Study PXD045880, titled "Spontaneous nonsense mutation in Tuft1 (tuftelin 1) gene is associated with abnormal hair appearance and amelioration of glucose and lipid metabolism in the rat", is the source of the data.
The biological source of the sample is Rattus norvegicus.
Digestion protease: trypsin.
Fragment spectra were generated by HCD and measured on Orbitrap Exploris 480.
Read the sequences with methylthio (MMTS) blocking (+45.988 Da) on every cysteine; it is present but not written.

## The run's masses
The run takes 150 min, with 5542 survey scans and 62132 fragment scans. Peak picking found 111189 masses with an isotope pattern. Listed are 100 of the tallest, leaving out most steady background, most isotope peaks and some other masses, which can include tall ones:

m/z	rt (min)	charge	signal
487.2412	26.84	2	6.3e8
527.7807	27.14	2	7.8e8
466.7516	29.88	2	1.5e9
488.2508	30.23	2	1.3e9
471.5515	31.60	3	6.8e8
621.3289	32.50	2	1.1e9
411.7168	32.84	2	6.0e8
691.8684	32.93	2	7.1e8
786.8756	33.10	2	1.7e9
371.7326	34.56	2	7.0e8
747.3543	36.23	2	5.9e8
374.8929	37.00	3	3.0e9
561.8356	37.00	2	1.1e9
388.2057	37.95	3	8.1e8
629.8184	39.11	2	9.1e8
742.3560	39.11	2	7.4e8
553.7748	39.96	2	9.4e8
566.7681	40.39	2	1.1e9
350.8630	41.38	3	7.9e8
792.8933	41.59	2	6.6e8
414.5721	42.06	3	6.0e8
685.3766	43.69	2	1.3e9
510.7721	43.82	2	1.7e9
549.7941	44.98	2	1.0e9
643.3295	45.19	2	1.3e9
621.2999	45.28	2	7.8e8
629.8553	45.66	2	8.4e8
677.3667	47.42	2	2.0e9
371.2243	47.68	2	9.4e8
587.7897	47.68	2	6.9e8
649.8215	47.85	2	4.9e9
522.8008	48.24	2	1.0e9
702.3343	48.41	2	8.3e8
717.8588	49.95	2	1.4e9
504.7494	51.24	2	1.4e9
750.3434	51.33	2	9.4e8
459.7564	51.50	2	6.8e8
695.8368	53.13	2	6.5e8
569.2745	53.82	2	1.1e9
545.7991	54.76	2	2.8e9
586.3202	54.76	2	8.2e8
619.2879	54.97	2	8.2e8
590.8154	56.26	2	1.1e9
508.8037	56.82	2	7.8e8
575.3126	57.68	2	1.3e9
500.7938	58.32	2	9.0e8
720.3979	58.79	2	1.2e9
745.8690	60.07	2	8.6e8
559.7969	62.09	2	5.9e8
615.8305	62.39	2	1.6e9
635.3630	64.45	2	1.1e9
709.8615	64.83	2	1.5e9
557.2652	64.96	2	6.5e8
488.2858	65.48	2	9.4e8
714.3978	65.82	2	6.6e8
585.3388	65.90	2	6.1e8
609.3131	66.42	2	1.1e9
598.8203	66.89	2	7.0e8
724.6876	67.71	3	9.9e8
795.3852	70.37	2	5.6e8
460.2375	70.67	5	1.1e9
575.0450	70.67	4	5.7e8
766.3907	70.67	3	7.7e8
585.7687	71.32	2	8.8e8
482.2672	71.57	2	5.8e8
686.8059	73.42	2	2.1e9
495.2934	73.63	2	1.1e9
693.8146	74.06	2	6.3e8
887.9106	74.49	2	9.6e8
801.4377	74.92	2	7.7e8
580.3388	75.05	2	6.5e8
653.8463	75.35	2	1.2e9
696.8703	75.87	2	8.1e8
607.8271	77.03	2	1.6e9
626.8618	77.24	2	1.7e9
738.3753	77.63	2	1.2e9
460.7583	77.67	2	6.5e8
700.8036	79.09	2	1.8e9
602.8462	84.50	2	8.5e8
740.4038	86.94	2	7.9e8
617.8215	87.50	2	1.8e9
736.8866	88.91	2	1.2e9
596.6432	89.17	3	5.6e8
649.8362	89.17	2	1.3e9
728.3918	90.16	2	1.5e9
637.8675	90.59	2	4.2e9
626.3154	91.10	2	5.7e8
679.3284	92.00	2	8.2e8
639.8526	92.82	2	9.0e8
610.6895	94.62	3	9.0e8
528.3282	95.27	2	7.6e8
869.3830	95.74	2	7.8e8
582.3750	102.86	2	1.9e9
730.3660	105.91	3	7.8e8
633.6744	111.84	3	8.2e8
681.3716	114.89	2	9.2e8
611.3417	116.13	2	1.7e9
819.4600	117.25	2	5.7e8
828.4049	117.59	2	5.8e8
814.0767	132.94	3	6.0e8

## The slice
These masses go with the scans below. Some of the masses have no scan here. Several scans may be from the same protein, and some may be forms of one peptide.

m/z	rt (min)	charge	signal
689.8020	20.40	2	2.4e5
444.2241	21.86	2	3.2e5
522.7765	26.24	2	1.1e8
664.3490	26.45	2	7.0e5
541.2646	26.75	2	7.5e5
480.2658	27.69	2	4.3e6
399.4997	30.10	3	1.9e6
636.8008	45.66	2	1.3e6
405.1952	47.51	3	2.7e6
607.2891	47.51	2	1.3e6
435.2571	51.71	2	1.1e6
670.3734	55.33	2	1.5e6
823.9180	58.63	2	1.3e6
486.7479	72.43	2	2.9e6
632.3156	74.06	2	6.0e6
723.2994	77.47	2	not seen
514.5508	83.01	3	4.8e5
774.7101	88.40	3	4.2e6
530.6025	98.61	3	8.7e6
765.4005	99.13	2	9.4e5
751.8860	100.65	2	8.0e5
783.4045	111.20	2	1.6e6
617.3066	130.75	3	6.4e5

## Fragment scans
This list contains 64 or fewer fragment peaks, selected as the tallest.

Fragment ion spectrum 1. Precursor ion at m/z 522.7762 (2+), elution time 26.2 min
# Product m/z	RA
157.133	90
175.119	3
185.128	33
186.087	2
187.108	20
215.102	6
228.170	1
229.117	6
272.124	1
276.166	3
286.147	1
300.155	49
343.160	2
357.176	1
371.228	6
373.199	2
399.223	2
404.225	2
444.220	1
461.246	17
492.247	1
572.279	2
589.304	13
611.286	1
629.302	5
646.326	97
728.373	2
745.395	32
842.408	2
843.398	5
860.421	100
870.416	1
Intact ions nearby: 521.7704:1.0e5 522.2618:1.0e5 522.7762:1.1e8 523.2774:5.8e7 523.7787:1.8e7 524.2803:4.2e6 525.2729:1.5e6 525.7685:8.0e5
Potential peptides:
#1 AIDVGQGQTR, probability 99%
Interpreted peaks: 175.119 [y1], 276.166 [y2], 404.225 [y3], 461.246 [y4], 589.304 [y5], 646.326 [y6], 745.395 [y7], 373.199 [y7^2], 860.421 [y8], 185.128 [b2], 300.155 [b3], 399.223 [b4], 444.220 [y4-17], 572.279 [y5-17], 286.147 [y5-18^2], 629.302 [y6-17], 728.373 [y7-17], 842.408 [y8-18], 843.398 [y8-17], 157.133 [a2], 371.228 [a4], 186.087 [int. GQ], 187.108 [int. DV-28], 215.102 [int. DV], 229.117 [int. ID], 272.124 [int. DVG]

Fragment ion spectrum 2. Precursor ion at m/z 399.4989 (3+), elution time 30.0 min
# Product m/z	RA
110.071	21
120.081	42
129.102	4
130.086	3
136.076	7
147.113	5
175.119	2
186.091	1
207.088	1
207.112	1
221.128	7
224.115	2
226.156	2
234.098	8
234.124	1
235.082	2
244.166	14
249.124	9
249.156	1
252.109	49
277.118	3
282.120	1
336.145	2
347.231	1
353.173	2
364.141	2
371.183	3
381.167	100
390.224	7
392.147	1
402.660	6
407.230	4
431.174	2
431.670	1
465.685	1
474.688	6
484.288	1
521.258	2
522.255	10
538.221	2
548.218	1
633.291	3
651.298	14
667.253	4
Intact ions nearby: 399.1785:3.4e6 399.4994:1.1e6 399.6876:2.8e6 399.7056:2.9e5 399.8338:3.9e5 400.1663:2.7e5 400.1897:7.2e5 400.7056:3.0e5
Potential peptides:
#1 TFSGHEDCVR, probability 99%
Interpreted peaks: 175.119 [y1], 538.221 [y4], 667.253 [y5], 402.660 [y6^2], 431.174 [y7^2], 474.688 [y8^2], 548.218 [y9^2], 249.124 [b2], 465.685 [y8-18^2], 221.128 [a2], 282.120 [int. SGH], 110.071 [imm. H], 120.081 [imm. F]

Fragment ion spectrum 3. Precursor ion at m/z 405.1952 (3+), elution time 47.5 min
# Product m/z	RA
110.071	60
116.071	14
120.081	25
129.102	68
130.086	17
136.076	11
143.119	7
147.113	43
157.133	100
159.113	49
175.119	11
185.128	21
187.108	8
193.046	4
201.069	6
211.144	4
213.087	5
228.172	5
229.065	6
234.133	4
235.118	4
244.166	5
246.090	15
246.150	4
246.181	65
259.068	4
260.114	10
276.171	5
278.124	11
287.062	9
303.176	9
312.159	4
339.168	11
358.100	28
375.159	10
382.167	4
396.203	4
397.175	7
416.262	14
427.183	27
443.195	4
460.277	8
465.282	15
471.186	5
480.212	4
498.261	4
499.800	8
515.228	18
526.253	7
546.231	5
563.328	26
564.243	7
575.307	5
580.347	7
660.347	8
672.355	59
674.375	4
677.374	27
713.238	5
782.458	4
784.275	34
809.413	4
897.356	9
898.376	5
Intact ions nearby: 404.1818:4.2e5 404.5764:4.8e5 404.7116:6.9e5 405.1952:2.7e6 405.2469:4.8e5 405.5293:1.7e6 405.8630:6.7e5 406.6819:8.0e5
Potential peptides:
#1 ALACHPDVDVK, probability 99%
Interpreted peaks: 147.113 [y1], 246.181 [y2], 460.277 [y4], 575.307 [y5], 672.355 [y6], 809.413 [y7], 515.228 [y9^2], 185.128 [b2], 129.102 [y1-18], 130.086 [y1-17], 396.203 [y7-18^2], 157.133 [a2], 228.172 [a3], 213.087 [int. PD], 235.118 [int. HP], 259.068 [int. CH-28], 287.062 [int. CH], 358.100 [int. ACH], 427.183 [int. PDVD], 471.186 [int. LACH], 526.253 [int. PDVDV], 110.071 [imm. H]

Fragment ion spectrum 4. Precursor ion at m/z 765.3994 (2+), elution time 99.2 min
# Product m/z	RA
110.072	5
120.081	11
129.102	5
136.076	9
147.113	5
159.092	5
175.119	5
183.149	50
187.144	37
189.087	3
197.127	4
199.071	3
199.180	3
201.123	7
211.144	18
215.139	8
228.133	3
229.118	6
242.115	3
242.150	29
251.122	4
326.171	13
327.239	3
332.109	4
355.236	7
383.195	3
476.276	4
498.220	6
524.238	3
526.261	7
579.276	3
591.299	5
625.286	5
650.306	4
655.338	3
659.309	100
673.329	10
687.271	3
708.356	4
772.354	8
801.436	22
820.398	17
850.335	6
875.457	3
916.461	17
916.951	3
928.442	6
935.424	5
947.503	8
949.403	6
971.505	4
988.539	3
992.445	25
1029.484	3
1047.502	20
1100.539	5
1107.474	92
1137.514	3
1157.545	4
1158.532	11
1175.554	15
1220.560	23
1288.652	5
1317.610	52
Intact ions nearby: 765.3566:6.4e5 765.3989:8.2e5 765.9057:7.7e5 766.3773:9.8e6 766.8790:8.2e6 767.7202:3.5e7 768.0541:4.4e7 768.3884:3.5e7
Potential peptides:
#1 GALLQMDPIDLTDK, probability 99%
Interpreted peaks: 147.113 [y1], 476.276 [y4], 591.299 [y5], 801.436 [y7], 916.461 [y8], 1047.502 [y9], 1175.554 [y10], 1288.652 [y11], 242.150 [b3], 355.236 [b4], 129.102 [y1-18], 1029.484 [y9-18], 1157.545 [y10-18], 1158.532 [y10-17], 579.276 [y10-18^2], 327.239 [a4]

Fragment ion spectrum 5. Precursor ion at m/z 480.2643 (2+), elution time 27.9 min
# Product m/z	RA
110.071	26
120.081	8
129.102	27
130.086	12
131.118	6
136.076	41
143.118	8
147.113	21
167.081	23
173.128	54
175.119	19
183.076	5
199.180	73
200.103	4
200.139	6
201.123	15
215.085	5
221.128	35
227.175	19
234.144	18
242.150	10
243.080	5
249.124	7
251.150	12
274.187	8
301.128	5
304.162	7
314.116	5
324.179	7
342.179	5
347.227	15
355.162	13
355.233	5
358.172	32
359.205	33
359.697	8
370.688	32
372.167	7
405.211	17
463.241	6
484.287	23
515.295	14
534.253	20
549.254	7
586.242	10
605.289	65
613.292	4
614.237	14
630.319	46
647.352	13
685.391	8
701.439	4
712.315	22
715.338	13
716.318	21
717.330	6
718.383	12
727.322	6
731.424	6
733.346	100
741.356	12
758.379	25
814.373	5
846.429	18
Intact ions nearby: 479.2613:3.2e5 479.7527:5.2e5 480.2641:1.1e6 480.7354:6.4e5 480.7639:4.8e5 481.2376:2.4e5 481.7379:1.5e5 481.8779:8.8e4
Potential peptides:
#1 LLQAETER, probability 99%
Interpreted peaks: 175.119 [y1], 304.162 [y2], 405.211 [y3], 534.253 [y4], 605.289 [y5], 733.346 [y6], 846.429 [y7], 227.175 [b2], 355.233 [b3], 715.338 [y6-18], 716.318 [y6-17], 358.172 [y6-18^2], 199.180 [a2]

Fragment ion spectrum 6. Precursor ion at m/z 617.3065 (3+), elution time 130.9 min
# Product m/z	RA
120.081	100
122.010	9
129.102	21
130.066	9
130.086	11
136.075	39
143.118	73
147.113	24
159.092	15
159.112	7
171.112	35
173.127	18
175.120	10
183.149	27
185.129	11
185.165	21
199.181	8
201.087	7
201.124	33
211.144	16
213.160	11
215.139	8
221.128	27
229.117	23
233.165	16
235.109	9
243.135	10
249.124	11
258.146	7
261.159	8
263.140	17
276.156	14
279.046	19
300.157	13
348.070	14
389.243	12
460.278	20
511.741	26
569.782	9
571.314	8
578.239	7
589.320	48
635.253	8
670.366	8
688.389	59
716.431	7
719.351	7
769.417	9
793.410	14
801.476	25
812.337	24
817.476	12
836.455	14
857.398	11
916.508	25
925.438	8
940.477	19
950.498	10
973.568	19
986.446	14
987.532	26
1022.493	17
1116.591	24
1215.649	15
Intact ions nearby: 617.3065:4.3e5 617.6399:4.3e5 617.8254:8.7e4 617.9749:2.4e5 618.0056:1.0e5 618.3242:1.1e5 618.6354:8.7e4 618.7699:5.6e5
Potential peptides:
#1 GLCESVVEADLVEALEK, probability 99%
Interpreted peaks: 147.113 [y1], 276.156 [y2], 389.243 [y3], 460.278 [y4], 589.320 [y5], 688.389 [y6], 801.476 [y7], 916.508 [y8], 987.532 [y9], 1215.649 [y11], 171.112 [b2], 635.253 [b6], 129.102 [y1-18], 130.086 [y1-17], 258.146 [y2-18], 130.066 [y2-17^2], 571.314 [y5-18], 143.118 [a2], 300.157 [int. VEA]

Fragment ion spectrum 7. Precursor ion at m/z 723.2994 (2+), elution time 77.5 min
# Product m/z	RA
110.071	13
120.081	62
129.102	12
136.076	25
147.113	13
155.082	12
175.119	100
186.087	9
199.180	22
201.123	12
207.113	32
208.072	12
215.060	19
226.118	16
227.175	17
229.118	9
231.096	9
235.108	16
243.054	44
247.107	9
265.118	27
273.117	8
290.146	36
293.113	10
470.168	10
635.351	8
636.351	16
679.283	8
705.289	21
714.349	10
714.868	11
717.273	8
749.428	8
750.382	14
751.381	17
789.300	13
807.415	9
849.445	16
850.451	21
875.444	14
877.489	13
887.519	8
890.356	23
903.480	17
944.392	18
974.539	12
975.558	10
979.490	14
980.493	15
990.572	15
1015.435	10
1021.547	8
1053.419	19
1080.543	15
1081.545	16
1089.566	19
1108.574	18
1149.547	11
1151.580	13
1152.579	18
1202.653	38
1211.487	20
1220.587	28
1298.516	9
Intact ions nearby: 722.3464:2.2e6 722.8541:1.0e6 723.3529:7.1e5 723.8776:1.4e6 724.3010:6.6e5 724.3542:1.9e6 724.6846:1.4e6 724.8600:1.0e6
Potential peptides:
#1 FSGTYTCMNTFK, probability 99%
Interpreted peaks: 147.113 [y1], 890.356 [y7], 1053.419 [y8], 1211.487 [y10], 1298.516 [y11], 235.108 [b2], 129.102 [y1-18], 207.113 [a2], 120.081 [imm. F], 136.076 [imm. Y]

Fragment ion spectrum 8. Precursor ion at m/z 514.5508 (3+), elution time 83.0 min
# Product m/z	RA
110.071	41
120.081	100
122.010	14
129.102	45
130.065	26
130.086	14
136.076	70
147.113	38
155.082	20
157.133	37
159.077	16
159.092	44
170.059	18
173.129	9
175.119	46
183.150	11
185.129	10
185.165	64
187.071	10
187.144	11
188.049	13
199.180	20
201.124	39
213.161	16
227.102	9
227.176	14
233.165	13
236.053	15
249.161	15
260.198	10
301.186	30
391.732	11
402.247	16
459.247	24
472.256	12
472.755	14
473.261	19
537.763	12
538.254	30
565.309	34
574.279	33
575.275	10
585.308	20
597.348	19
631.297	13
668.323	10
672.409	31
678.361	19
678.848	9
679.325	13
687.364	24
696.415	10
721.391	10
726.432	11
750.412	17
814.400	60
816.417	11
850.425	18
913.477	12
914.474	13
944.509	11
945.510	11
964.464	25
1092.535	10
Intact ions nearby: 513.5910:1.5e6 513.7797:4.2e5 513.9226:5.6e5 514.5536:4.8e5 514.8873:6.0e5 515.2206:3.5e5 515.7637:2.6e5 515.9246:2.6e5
Potential peptides:
#1 NCWQNYLDFHR, probability 99%
Interpreted peaks: 175.119 [y1], 459.247 [y3], 574.279 [y4], 687.364 [y5], 850.425 [y6], 964.464 [y7], 1092.535 [y8], 537.763 [y8-18^2], 538.254 [y8-17^2], 631.297 [y9-17^2], 236.053 [a2], 110.071 [imm. H], 120.081 [imm. F], 136.076 [imm. Y], 159.092 [imm. W]

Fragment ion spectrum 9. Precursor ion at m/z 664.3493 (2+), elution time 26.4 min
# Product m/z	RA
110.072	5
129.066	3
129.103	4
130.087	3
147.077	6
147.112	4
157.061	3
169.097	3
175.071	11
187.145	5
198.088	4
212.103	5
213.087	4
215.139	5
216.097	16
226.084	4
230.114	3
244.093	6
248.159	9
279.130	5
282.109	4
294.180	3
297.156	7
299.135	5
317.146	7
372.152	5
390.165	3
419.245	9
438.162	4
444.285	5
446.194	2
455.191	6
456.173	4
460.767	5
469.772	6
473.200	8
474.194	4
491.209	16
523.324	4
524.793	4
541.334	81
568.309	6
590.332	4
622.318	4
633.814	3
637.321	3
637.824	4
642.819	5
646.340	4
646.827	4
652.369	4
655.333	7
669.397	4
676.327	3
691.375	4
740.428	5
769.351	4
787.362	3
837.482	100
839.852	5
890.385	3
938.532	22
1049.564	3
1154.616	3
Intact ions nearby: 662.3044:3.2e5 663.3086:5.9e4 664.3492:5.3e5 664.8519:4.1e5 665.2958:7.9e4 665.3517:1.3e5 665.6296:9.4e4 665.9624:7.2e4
Potential peptides:
#1 SSSQTPAQPPVTK, probability 99%
Interpreted peaks: 147.112 [y1], 248.159 [y2], 444.285 [y4], 541.334 [y5], 669.397 [y6], 740.428 [y7], 837.482 [y8], 419.245 [y8^2], 938.532 [y9], 469.772 [y9^2], 175.071 [b2], 390.165 [b4], 491.209 [b5], 787.362 [b8], 129.103 [y1-18], 130.087 [y1-17], 523.324 [y5-18], 652.369 [y6-17], 460.767 [y9-18^2], 1049.564 [y10-17], 524.793 [y10-18^2], 568.309 [y11-18^2], 157.061 [b2-18], 244.093 [b3-18], 372.152 [b4-18], 473.200 [b5-18], 769.351 [b8-18], 147.077 [a2], 655.333 [precursor-18^2], 169.097 [int. PA], 198.088 [int. SQ-18], 212.103 [int. QT-18], 216.097 [int. SQ], 230.114 [int. QT], 294.180 [int. PPV], 297.156 [int. PAQ], 299.135 [int. SQT-18], 317.146 [int. SQT], 590.332 [int. PAQPPV]

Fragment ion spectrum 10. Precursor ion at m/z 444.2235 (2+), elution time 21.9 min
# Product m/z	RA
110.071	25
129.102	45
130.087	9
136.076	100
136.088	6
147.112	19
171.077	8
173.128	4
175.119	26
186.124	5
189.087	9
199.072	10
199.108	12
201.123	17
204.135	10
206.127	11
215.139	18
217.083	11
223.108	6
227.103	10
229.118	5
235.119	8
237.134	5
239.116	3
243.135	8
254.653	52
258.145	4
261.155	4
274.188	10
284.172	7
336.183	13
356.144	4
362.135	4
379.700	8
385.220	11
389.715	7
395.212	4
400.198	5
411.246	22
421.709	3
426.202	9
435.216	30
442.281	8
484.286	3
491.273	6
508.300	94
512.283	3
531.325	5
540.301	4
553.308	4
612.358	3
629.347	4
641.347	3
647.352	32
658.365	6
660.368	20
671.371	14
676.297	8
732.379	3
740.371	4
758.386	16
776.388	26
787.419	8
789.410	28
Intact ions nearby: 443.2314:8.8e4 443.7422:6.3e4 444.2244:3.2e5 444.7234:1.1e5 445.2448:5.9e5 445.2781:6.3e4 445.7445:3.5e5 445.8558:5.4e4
Potential peptides:
#1 ESYPHVR, probability 99%
Interpreted peaks: 175.119 [y1], 274.188 [y2], 411.246 [y3], 508.300 [y4], 254.653 [y4^2], 671.371 [y5], 336.183 [y5^2], 758.386 [y6], 379.700 [y6^2], 217.083 [b2], 491.273 [y4-17], 199.072 [b2-18], 362.135 [b3-18], 189.087 [a2], 435.216 [precursor-18^2], 235.119 [int. PH], 237.134 [int. HV], 110.071 [imm. H], 136.076 [imm. Y]

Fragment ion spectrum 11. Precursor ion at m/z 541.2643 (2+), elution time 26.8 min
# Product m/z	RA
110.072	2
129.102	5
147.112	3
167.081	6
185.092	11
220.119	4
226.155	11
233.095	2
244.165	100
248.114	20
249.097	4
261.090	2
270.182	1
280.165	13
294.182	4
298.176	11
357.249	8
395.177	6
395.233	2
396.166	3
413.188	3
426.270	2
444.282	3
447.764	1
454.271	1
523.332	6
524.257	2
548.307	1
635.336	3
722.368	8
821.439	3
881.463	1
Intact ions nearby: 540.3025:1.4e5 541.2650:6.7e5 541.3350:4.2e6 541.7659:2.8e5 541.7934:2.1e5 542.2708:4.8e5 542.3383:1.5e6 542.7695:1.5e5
Potential peptides:
#1 EMVSSSVSGAK, probability 90%
Interpreted peaks: 147.112 [y1], 548.307 [y6], 635.336 [y7], 722.368 [y8], 821.439 [y9], 261.090 [b2], 129.102 [y1-18], 233.095 [a2]

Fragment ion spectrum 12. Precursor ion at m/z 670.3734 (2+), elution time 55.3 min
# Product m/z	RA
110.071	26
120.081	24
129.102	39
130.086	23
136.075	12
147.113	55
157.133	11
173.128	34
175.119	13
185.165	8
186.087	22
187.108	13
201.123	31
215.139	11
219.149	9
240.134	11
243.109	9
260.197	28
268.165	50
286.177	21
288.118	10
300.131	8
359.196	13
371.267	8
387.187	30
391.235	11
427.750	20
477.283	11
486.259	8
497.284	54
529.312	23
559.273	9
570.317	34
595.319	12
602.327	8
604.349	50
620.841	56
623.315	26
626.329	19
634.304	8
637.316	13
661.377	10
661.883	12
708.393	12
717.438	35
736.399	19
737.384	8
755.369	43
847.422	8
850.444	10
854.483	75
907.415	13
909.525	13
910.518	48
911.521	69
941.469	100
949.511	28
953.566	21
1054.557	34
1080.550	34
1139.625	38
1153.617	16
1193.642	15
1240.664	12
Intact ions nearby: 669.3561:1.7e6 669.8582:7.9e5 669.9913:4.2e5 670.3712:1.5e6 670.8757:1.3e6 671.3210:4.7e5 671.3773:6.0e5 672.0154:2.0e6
Potential peptides:
#1 VTGEVHIGGVMLK, probability 99%
Interpreted peaks: 147.113 [y1], 260.197 [y2], 391.235 [y3], 604.349 [y6], 717.438 [y7], 427.750 [y8^2], 953.566 [y9], 477.283 [y9^2], 1139.625 [y11], 570.317 [y11^2], 1240.664 [y12], 620.841 [y12^2], 201.123 [b2], 387.187 [b4], 486.259 [b5], 623.315 [b6], 736.399 [b7], 850.444 [b9], 949.511 [b10], 1080.550 [b11], 1193.642 [b12], 129.102 [y1-18], 130.086 [y1-17], 240.134 [b3-18], 173.128 [a2], 359.196 [a4], 595.319 [a6], 288.118 [int. TGE], 110.071 [imm. H]
Likely interfering peptide: VSVISVEEPPQR/2 at m/z 670.37, with 175.119 [y1], 187.108 [b2], 286.177 [b3], 497.284 [y4], 626.329 [y5], 755.369 [y6], 941.469 [y8], 1054.557 [y9], 1153.617 [y10]

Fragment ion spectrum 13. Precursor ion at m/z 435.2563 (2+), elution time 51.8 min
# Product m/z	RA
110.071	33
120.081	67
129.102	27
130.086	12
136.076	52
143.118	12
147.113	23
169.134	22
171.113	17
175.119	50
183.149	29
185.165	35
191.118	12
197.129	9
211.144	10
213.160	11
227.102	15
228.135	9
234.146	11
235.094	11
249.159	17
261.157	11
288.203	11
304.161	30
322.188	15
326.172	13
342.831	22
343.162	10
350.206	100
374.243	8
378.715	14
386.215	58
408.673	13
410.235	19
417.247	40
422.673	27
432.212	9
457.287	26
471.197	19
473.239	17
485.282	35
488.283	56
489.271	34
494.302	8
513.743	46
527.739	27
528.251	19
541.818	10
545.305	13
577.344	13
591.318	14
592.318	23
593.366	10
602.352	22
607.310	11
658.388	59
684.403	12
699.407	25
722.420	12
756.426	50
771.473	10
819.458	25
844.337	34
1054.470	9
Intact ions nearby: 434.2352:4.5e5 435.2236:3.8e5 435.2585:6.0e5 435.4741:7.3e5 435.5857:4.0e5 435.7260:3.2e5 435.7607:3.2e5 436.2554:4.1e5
Potential peptides:
#1 LGPIDINK, probability 90%
Interpreted peaks: 147.113 [y1], 261.157 [y2], 374.243 [y3], 489.271 [y4], 602.352 [y5], 699.407 [y6], 350.206 [y6^2], 756.426 [y7], 378.715 [y7^2], 171.113 [b2], 129.102 [y1-18], 130.086 [y1-17], 143.118 [a2], 326.172 [int. PID], 343.162 [int. DIN]
Likely interfering peptide: RTQVPEVFLSK/3 at m/z 435.25, with 234.146 [y2], 386.215 [b3], 485.282 [b4], 494.302 [y4], 593.366 [y5], 819.458 [y7]

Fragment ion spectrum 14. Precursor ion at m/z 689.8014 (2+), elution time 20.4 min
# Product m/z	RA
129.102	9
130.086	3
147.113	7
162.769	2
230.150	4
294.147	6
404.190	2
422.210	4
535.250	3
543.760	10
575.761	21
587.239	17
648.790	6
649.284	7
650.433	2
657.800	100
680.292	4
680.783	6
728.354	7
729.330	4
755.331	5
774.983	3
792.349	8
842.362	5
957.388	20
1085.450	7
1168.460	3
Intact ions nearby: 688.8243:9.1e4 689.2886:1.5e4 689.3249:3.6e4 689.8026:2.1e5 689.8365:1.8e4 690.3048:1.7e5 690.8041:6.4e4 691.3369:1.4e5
Potential peptides:
#1 [Acetyl]-ADSRDPASDQM[Oxidation]K, probability 99%
Interpreted peaks: 147.113 [y1], 294.147 [y2], 422.210 [y3], 792.349 [y7], 575.761 [y10^2], 587.239 [b5], 755.331 [b7], 842.362 [b8], 957.388 [b9], 1085.450 [b10], 129.102 [y1-18], 130.086 [y1-17], 230.150 [y2-64], 728.354 [y7-64], 543.760 [y10-64^2], 657.800 [precursor-64^2], 680.783 [precursor-18^2]

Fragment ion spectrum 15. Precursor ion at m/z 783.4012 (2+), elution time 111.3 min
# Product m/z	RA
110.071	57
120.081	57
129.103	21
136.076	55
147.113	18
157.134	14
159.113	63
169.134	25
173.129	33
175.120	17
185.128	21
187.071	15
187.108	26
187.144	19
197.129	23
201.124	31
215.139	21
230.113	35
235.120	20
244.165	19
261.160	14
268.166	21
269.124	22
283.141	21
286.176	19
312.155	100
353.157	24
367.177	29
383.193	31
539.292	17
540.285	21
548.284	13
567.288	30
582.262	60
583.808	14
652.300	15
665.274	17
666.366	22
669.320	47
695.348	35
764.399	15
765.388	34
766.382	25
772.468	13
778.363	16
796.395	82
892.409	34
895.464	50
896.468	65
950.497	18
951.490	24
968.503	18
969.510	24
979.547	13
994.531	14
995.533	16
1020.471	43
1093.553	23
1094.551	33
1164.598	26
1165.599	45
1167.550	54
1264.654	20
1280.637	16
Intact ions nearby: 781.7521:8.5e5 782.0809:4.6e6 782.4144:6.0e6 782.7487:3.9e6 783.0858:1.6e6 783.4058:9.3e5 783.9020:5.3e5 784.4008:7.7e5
Potential peptides:
#1 ALTLFQNINNCLR, probability 99%
Interpreted peaks: 175.120 [y1], 665.274 [y5], 778.363 [y6], 892.409 [y7], 1020.471 [y8], 1167.550 [y9], 1280.637 [y10], 185.128 [b2], 286.176 [b3], 268.166 [b3-18], 157.134 [a2], 120.081 [imm. F]

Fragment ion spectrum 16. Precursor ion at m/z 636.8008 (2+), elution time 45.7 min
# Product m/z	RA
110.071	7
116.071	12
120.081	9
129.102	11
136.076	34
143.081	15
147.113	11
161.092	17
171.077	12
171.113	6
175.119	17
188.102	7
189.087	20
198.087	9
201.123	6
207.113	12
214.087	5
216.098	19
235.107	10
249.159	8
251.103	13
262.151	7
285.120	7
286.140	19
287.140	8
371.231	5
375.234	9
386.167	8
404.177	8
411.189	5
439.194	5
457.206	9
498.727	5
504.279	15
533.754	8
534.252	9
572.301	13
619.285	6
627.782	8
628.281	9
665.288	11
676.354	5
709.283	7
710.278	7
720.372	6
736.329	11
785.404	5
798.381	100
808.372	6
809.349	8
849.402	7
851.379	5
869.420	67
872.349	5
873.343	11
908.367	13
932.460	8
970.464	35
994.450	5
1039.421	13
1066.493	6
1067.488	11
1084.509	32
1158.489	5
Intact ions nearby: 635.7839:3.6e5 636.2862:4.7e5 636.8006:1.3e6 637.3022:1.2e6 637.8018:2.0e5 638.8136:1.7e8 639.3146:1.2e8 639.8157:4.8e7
Potential peptides:
#1 STNTAYMELSR, probability 99%
Interpreted peaks: 175.119 [y1], 262.151 [y2], 375.234 [y3], 504.279 [y4], 798.381 [y6], 869.420 [y7], 970.464 [y8], 1084.509 [y9], 189.087 [b2], 404.177 [b4], 1066.493 [y9-18], 1067.488 [y9-17], 533.754 [y9-18^2], 171.077 [b2-18], 285.120 [b3-18], 386.167 [b4-18], 457.206 [b5-18], 161.092 [a2], 628.281 [precursor-17^2], 188.102 [int. TN-28], 198.087 [int. TN-18], 201.123 [int. LS], 207.113 [int. AY-28], 216.098 [int. TN], 235.107 [int. AY], 136.076 [imm. Y], 534.252 [y9-18^2 M+1]

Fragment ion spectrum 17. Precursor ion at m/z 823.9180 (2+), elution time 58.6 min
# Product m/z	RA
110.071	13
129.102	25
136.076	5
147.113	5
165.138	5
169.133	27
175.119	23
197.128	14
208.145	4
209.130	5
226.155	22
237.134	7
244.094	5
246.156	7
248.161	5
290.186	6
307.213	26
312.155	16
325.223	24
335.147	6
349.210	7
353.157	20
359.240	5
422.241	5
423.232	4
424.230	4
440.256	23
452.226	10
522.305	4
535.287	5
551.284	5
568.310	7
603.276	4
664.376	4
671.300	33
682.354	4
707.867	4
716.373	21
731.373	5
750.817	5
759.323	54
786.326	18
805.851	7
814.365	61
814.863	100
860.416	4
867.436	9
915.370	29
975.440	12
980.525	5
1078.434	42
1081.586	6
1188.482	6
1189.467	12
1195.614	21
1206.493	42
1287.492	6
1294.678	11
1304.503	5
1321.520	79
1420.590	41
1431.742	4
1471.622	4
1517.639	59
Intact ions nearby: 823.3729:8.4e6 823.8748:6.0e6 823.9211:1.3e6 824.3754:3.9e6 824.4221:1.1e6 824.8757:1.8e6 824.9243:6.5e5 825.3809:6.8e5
Potential peptides:
#1 SQHVNTLGQFWTTK, probability 90%
Interpreted peaks: 147.113 [y1], 248.161 [y2], 349.210 [y3], 535.287 [y4], 682.354 [y5], 867.436 [y7], 980.525 [y8], 1195.614 [y10], 1294.678 [y11], 1431.742 [y12], 716.373 [y12^2], 353.157 [b3], 452.226 [b4], 129.102 [y1-18], 707.867 [y12-17^2], 335.147 [b3-18], 424.230 [a4], 110.071 [imm. H]
Likely interfering peptide: KPVDQYEDCYLAR/2 at m/z 823.37, with 175.119 [y1], 226.155 [b2], 246.156 [y2], 325.223 [b3], 359.240 [y3], 522.305 [y4], 568.310 [b5], 671.300 [y5], 731.373 [b6], 786.326 [y6], 860.416 [b7], 915.370 [y7], 975.440 [b8], 1078.434 [y8], 1206.493 [y9], 1321.520 [y10], 1420.590 [y11], 1471.622 [b12], 1517.639 [y12]

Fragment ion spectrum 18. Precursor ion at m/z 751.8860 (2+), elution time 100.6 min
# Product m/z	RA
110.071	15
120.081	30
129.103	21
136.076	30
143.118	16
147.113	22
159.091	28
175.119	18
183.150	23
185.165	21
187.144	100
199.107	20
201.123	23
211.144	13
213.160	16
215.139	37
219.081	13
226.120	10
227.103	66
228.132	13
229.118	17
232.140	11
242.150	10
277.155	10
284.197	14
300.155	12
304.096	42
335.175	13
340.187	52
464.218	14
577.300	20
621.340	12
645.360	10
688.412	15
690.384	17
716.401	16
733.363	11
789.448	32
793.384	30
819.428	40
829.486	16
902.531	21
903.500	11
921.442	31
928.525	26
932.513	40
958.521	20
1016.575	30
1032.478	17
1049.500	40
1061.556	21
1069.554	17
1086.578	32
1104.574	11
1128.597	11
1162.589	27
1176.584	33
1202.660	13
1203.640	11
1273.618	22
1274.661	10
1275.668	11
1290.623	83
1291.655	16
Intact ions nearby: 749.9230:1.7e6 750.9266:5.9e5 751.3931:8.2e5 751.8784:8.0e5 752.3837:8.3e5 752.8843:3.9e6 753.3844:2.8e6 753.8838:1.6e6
Potential peptides:
#1 DMGIQELAEQLQK, probability 90%
Interpreted peaks: 147.113 [y1], 645.360 [y5], 716.401 [y6], 829.486 [y7], 958.521 [y8], 1086.578 [y9], 304.096 [b3], 129.103 [y1-18], 1069.554 [y9-17], 219.081 [a2]
Likely interfering peptide: TLNDELEIIEGMK/2 at m/z 752.89, with 215.139 [b2], 335.175 [y3], 464.218 [y4], 577.300 [y5], 690.384 [y6], 819.428 [y7], 932.513 [y8], 1061.556 [y9], 1176.584 [y10], 1290.623 [y11]

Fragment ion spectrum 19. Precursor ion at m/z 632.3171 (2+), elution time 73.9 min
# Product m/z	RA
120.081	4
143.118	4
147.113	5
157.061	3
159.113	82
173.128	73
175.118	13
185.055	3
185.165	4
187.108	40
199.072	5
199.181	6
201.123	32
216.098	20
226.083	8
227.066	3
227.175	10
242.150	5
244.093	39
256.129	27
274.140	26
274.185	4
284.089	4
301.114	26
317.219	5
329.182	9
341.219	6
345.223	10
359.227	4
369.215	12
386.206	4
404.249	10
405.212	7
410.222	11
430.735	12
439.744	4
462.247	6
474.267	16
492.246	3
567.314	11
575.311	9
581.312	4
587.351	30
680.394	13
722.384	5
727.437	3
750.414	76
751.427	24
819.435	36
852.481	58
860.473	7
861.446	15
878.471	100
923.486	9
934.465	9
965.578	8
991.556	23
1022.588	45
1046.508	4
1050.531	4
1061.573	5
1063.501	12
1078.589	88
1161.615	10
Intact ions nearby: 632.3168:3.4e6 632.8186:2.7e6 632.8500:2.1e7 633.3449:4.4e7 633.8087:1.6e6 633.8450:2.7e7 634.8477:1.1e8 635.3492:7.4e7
Potential peptides:
#1 SLEDPFGINSGK, probability 99%
Interpreted peaks: 147.113 [y1], 405.212 [y4], 575.311 [y6], 722.384 [y7], 819.435 [y8], 410.222 [y8^2], 934.465 [y9], 1063.501 [y10], 201.123 [b2], 187.108 [y2-17], 274.140 [y3-17], 173.128 [a2], 120.081 [imm. F]
Likely interfering peptide: SVSIQYLEAVR/2 at m/z 632.85, with 175.118 [y1], 274.185 [y2], 345.223 [y3], 474.267 [y4], 587.351 [y5], 750.414 [y6], 878.471 [y7], 991.556 [y8], 1078.589 [y9]

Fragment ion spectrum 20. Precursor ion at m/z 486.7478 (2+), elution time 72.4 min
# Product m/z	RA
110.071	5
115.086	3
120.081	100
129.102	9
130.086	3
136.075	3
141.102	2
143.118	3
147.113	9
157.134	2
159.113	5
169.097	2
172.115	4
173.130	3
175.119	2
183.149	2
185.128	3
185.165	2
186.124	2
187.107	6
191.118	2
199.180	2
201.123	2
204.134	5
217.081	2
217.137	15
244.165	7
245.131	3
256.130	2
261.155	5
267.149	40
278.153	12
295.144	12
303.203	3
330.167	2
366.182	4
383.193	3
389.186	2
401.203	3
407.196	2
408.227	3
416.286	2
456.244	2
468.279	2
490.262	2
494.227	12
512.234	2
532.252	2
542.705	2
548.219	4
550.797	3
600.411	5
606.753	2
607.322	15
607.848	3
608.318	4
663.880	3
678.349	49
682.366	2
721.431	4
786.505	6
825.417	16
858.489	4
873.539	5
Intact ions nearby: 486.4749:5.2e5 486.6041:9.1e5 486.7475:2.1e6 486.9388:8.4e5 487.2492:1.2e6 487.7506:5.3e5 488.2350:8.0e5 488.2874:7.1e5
Potential peptides:
#1 FFALSEMK, probability 99%
Interpreted peaks: 147.113 [y1], 278.153 [y2], 407.196 [y3], 494.227 [y4], 678.349 [y6], 825.417 [y7], 295.144 [b2], 366.182 [b3], 129.102 [y1-18], 130.086 [y1-17], 389.186 [y3-18], 267.149 [a2], 157.134 [int. AL-28], 173.130 [int. LS-28], 185.128 [int. AL], 201.123 [int. LS], 217.081 [int. SE], 330.167 [int. LSE], 401.203 [int. ALSE], 120.081 [imm. F]
Likely interfering peptide: VSSVLALVGK/2 at m/z 486.81, with 187.107 [b2], 204.134 [y2], 303.203 [y3], 416.286 [y4], 600.411 [y6], 786.505 [y8], 873.539 [y9]

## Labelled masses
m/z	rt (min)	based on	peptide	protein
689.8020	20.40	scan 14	[Acetyl]-ADSRDPASDQM[Oxidation]K	Cat
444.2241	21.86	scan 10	ESYPHVR	Plin3
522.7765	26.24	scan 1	AIDVGQGQTR	Fah
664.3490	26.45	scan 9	SSSQTPAQPPVTK	Prrc2c
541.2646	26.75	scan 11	EMVSSSVSGAK	Plin3
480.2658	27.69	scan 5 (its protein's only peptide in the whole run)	LLQAETER	Dlgap4 (rests on one peptide)
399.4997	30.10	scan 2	TFSGHEDCVR	Plaa
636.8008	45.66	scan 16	STNTAYMELSR	Ig-like domain-containing protein (A0ABK0LGP7)
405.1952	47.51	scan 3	ALACHPDVDVK	Armc10
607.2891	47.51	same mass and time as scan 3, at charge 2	ALACHPDVDVK	Armc10
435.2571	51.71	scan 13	LGPIDINK	Atp7b
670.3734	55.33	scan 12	VTGEVHIGGVMLK	Fermt2
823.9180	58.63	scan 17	SQHVNTLGQFWTTK	Dhrs3
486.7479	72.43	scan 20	FFALSEMK	Cyp8b1
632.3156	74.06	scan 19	SLEDPFGINSGK	Itga1
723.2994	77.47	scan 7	FSGTYTCMNTFK	Dhrs3
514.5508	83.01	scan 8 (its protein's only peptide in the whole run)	NCWQNYLDFHR	Cox6b1 (rests on one peptide)
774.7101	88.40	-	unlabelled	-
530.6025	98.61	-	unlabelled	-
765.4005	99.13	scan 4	GALLQMDPIDLTDK	Pycard
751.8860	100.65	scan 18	DMGIQELAEQLQK	Pycard
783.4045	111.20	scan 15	ALTLFQNINNCLR	Armc10
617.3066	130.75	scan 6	GLCESVVEADLVEALEK	Hnrnpll

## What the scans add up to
- Scans 3 and 15: 2 peptides of Armadillo repeat-containing protein 10 (Armc10, B1WBW4). These scans cover residues 243-255 and 286-296 of its 306 residues.
- Scans 4 and 18: 2 peptides of Apoptosis-associated speck-like protein containing a CARD (Pycard, Q8CHK8). These scans cover residues 42-55 and 75-87 of its 193 residues.
- Scans 7 and 17: 2 peptides of Dehydrogenase/reductase 3 (Dhrs3, A0ABZ3NNF2). These scans cover residues 162-175 and 307-318 of its 321 residues.
- Scans 10 and 11: 2 peptides of Perilipin (Plin3, A0A8I6A147). These scans cover residues 57-63 and 140-150 of its 443 residues.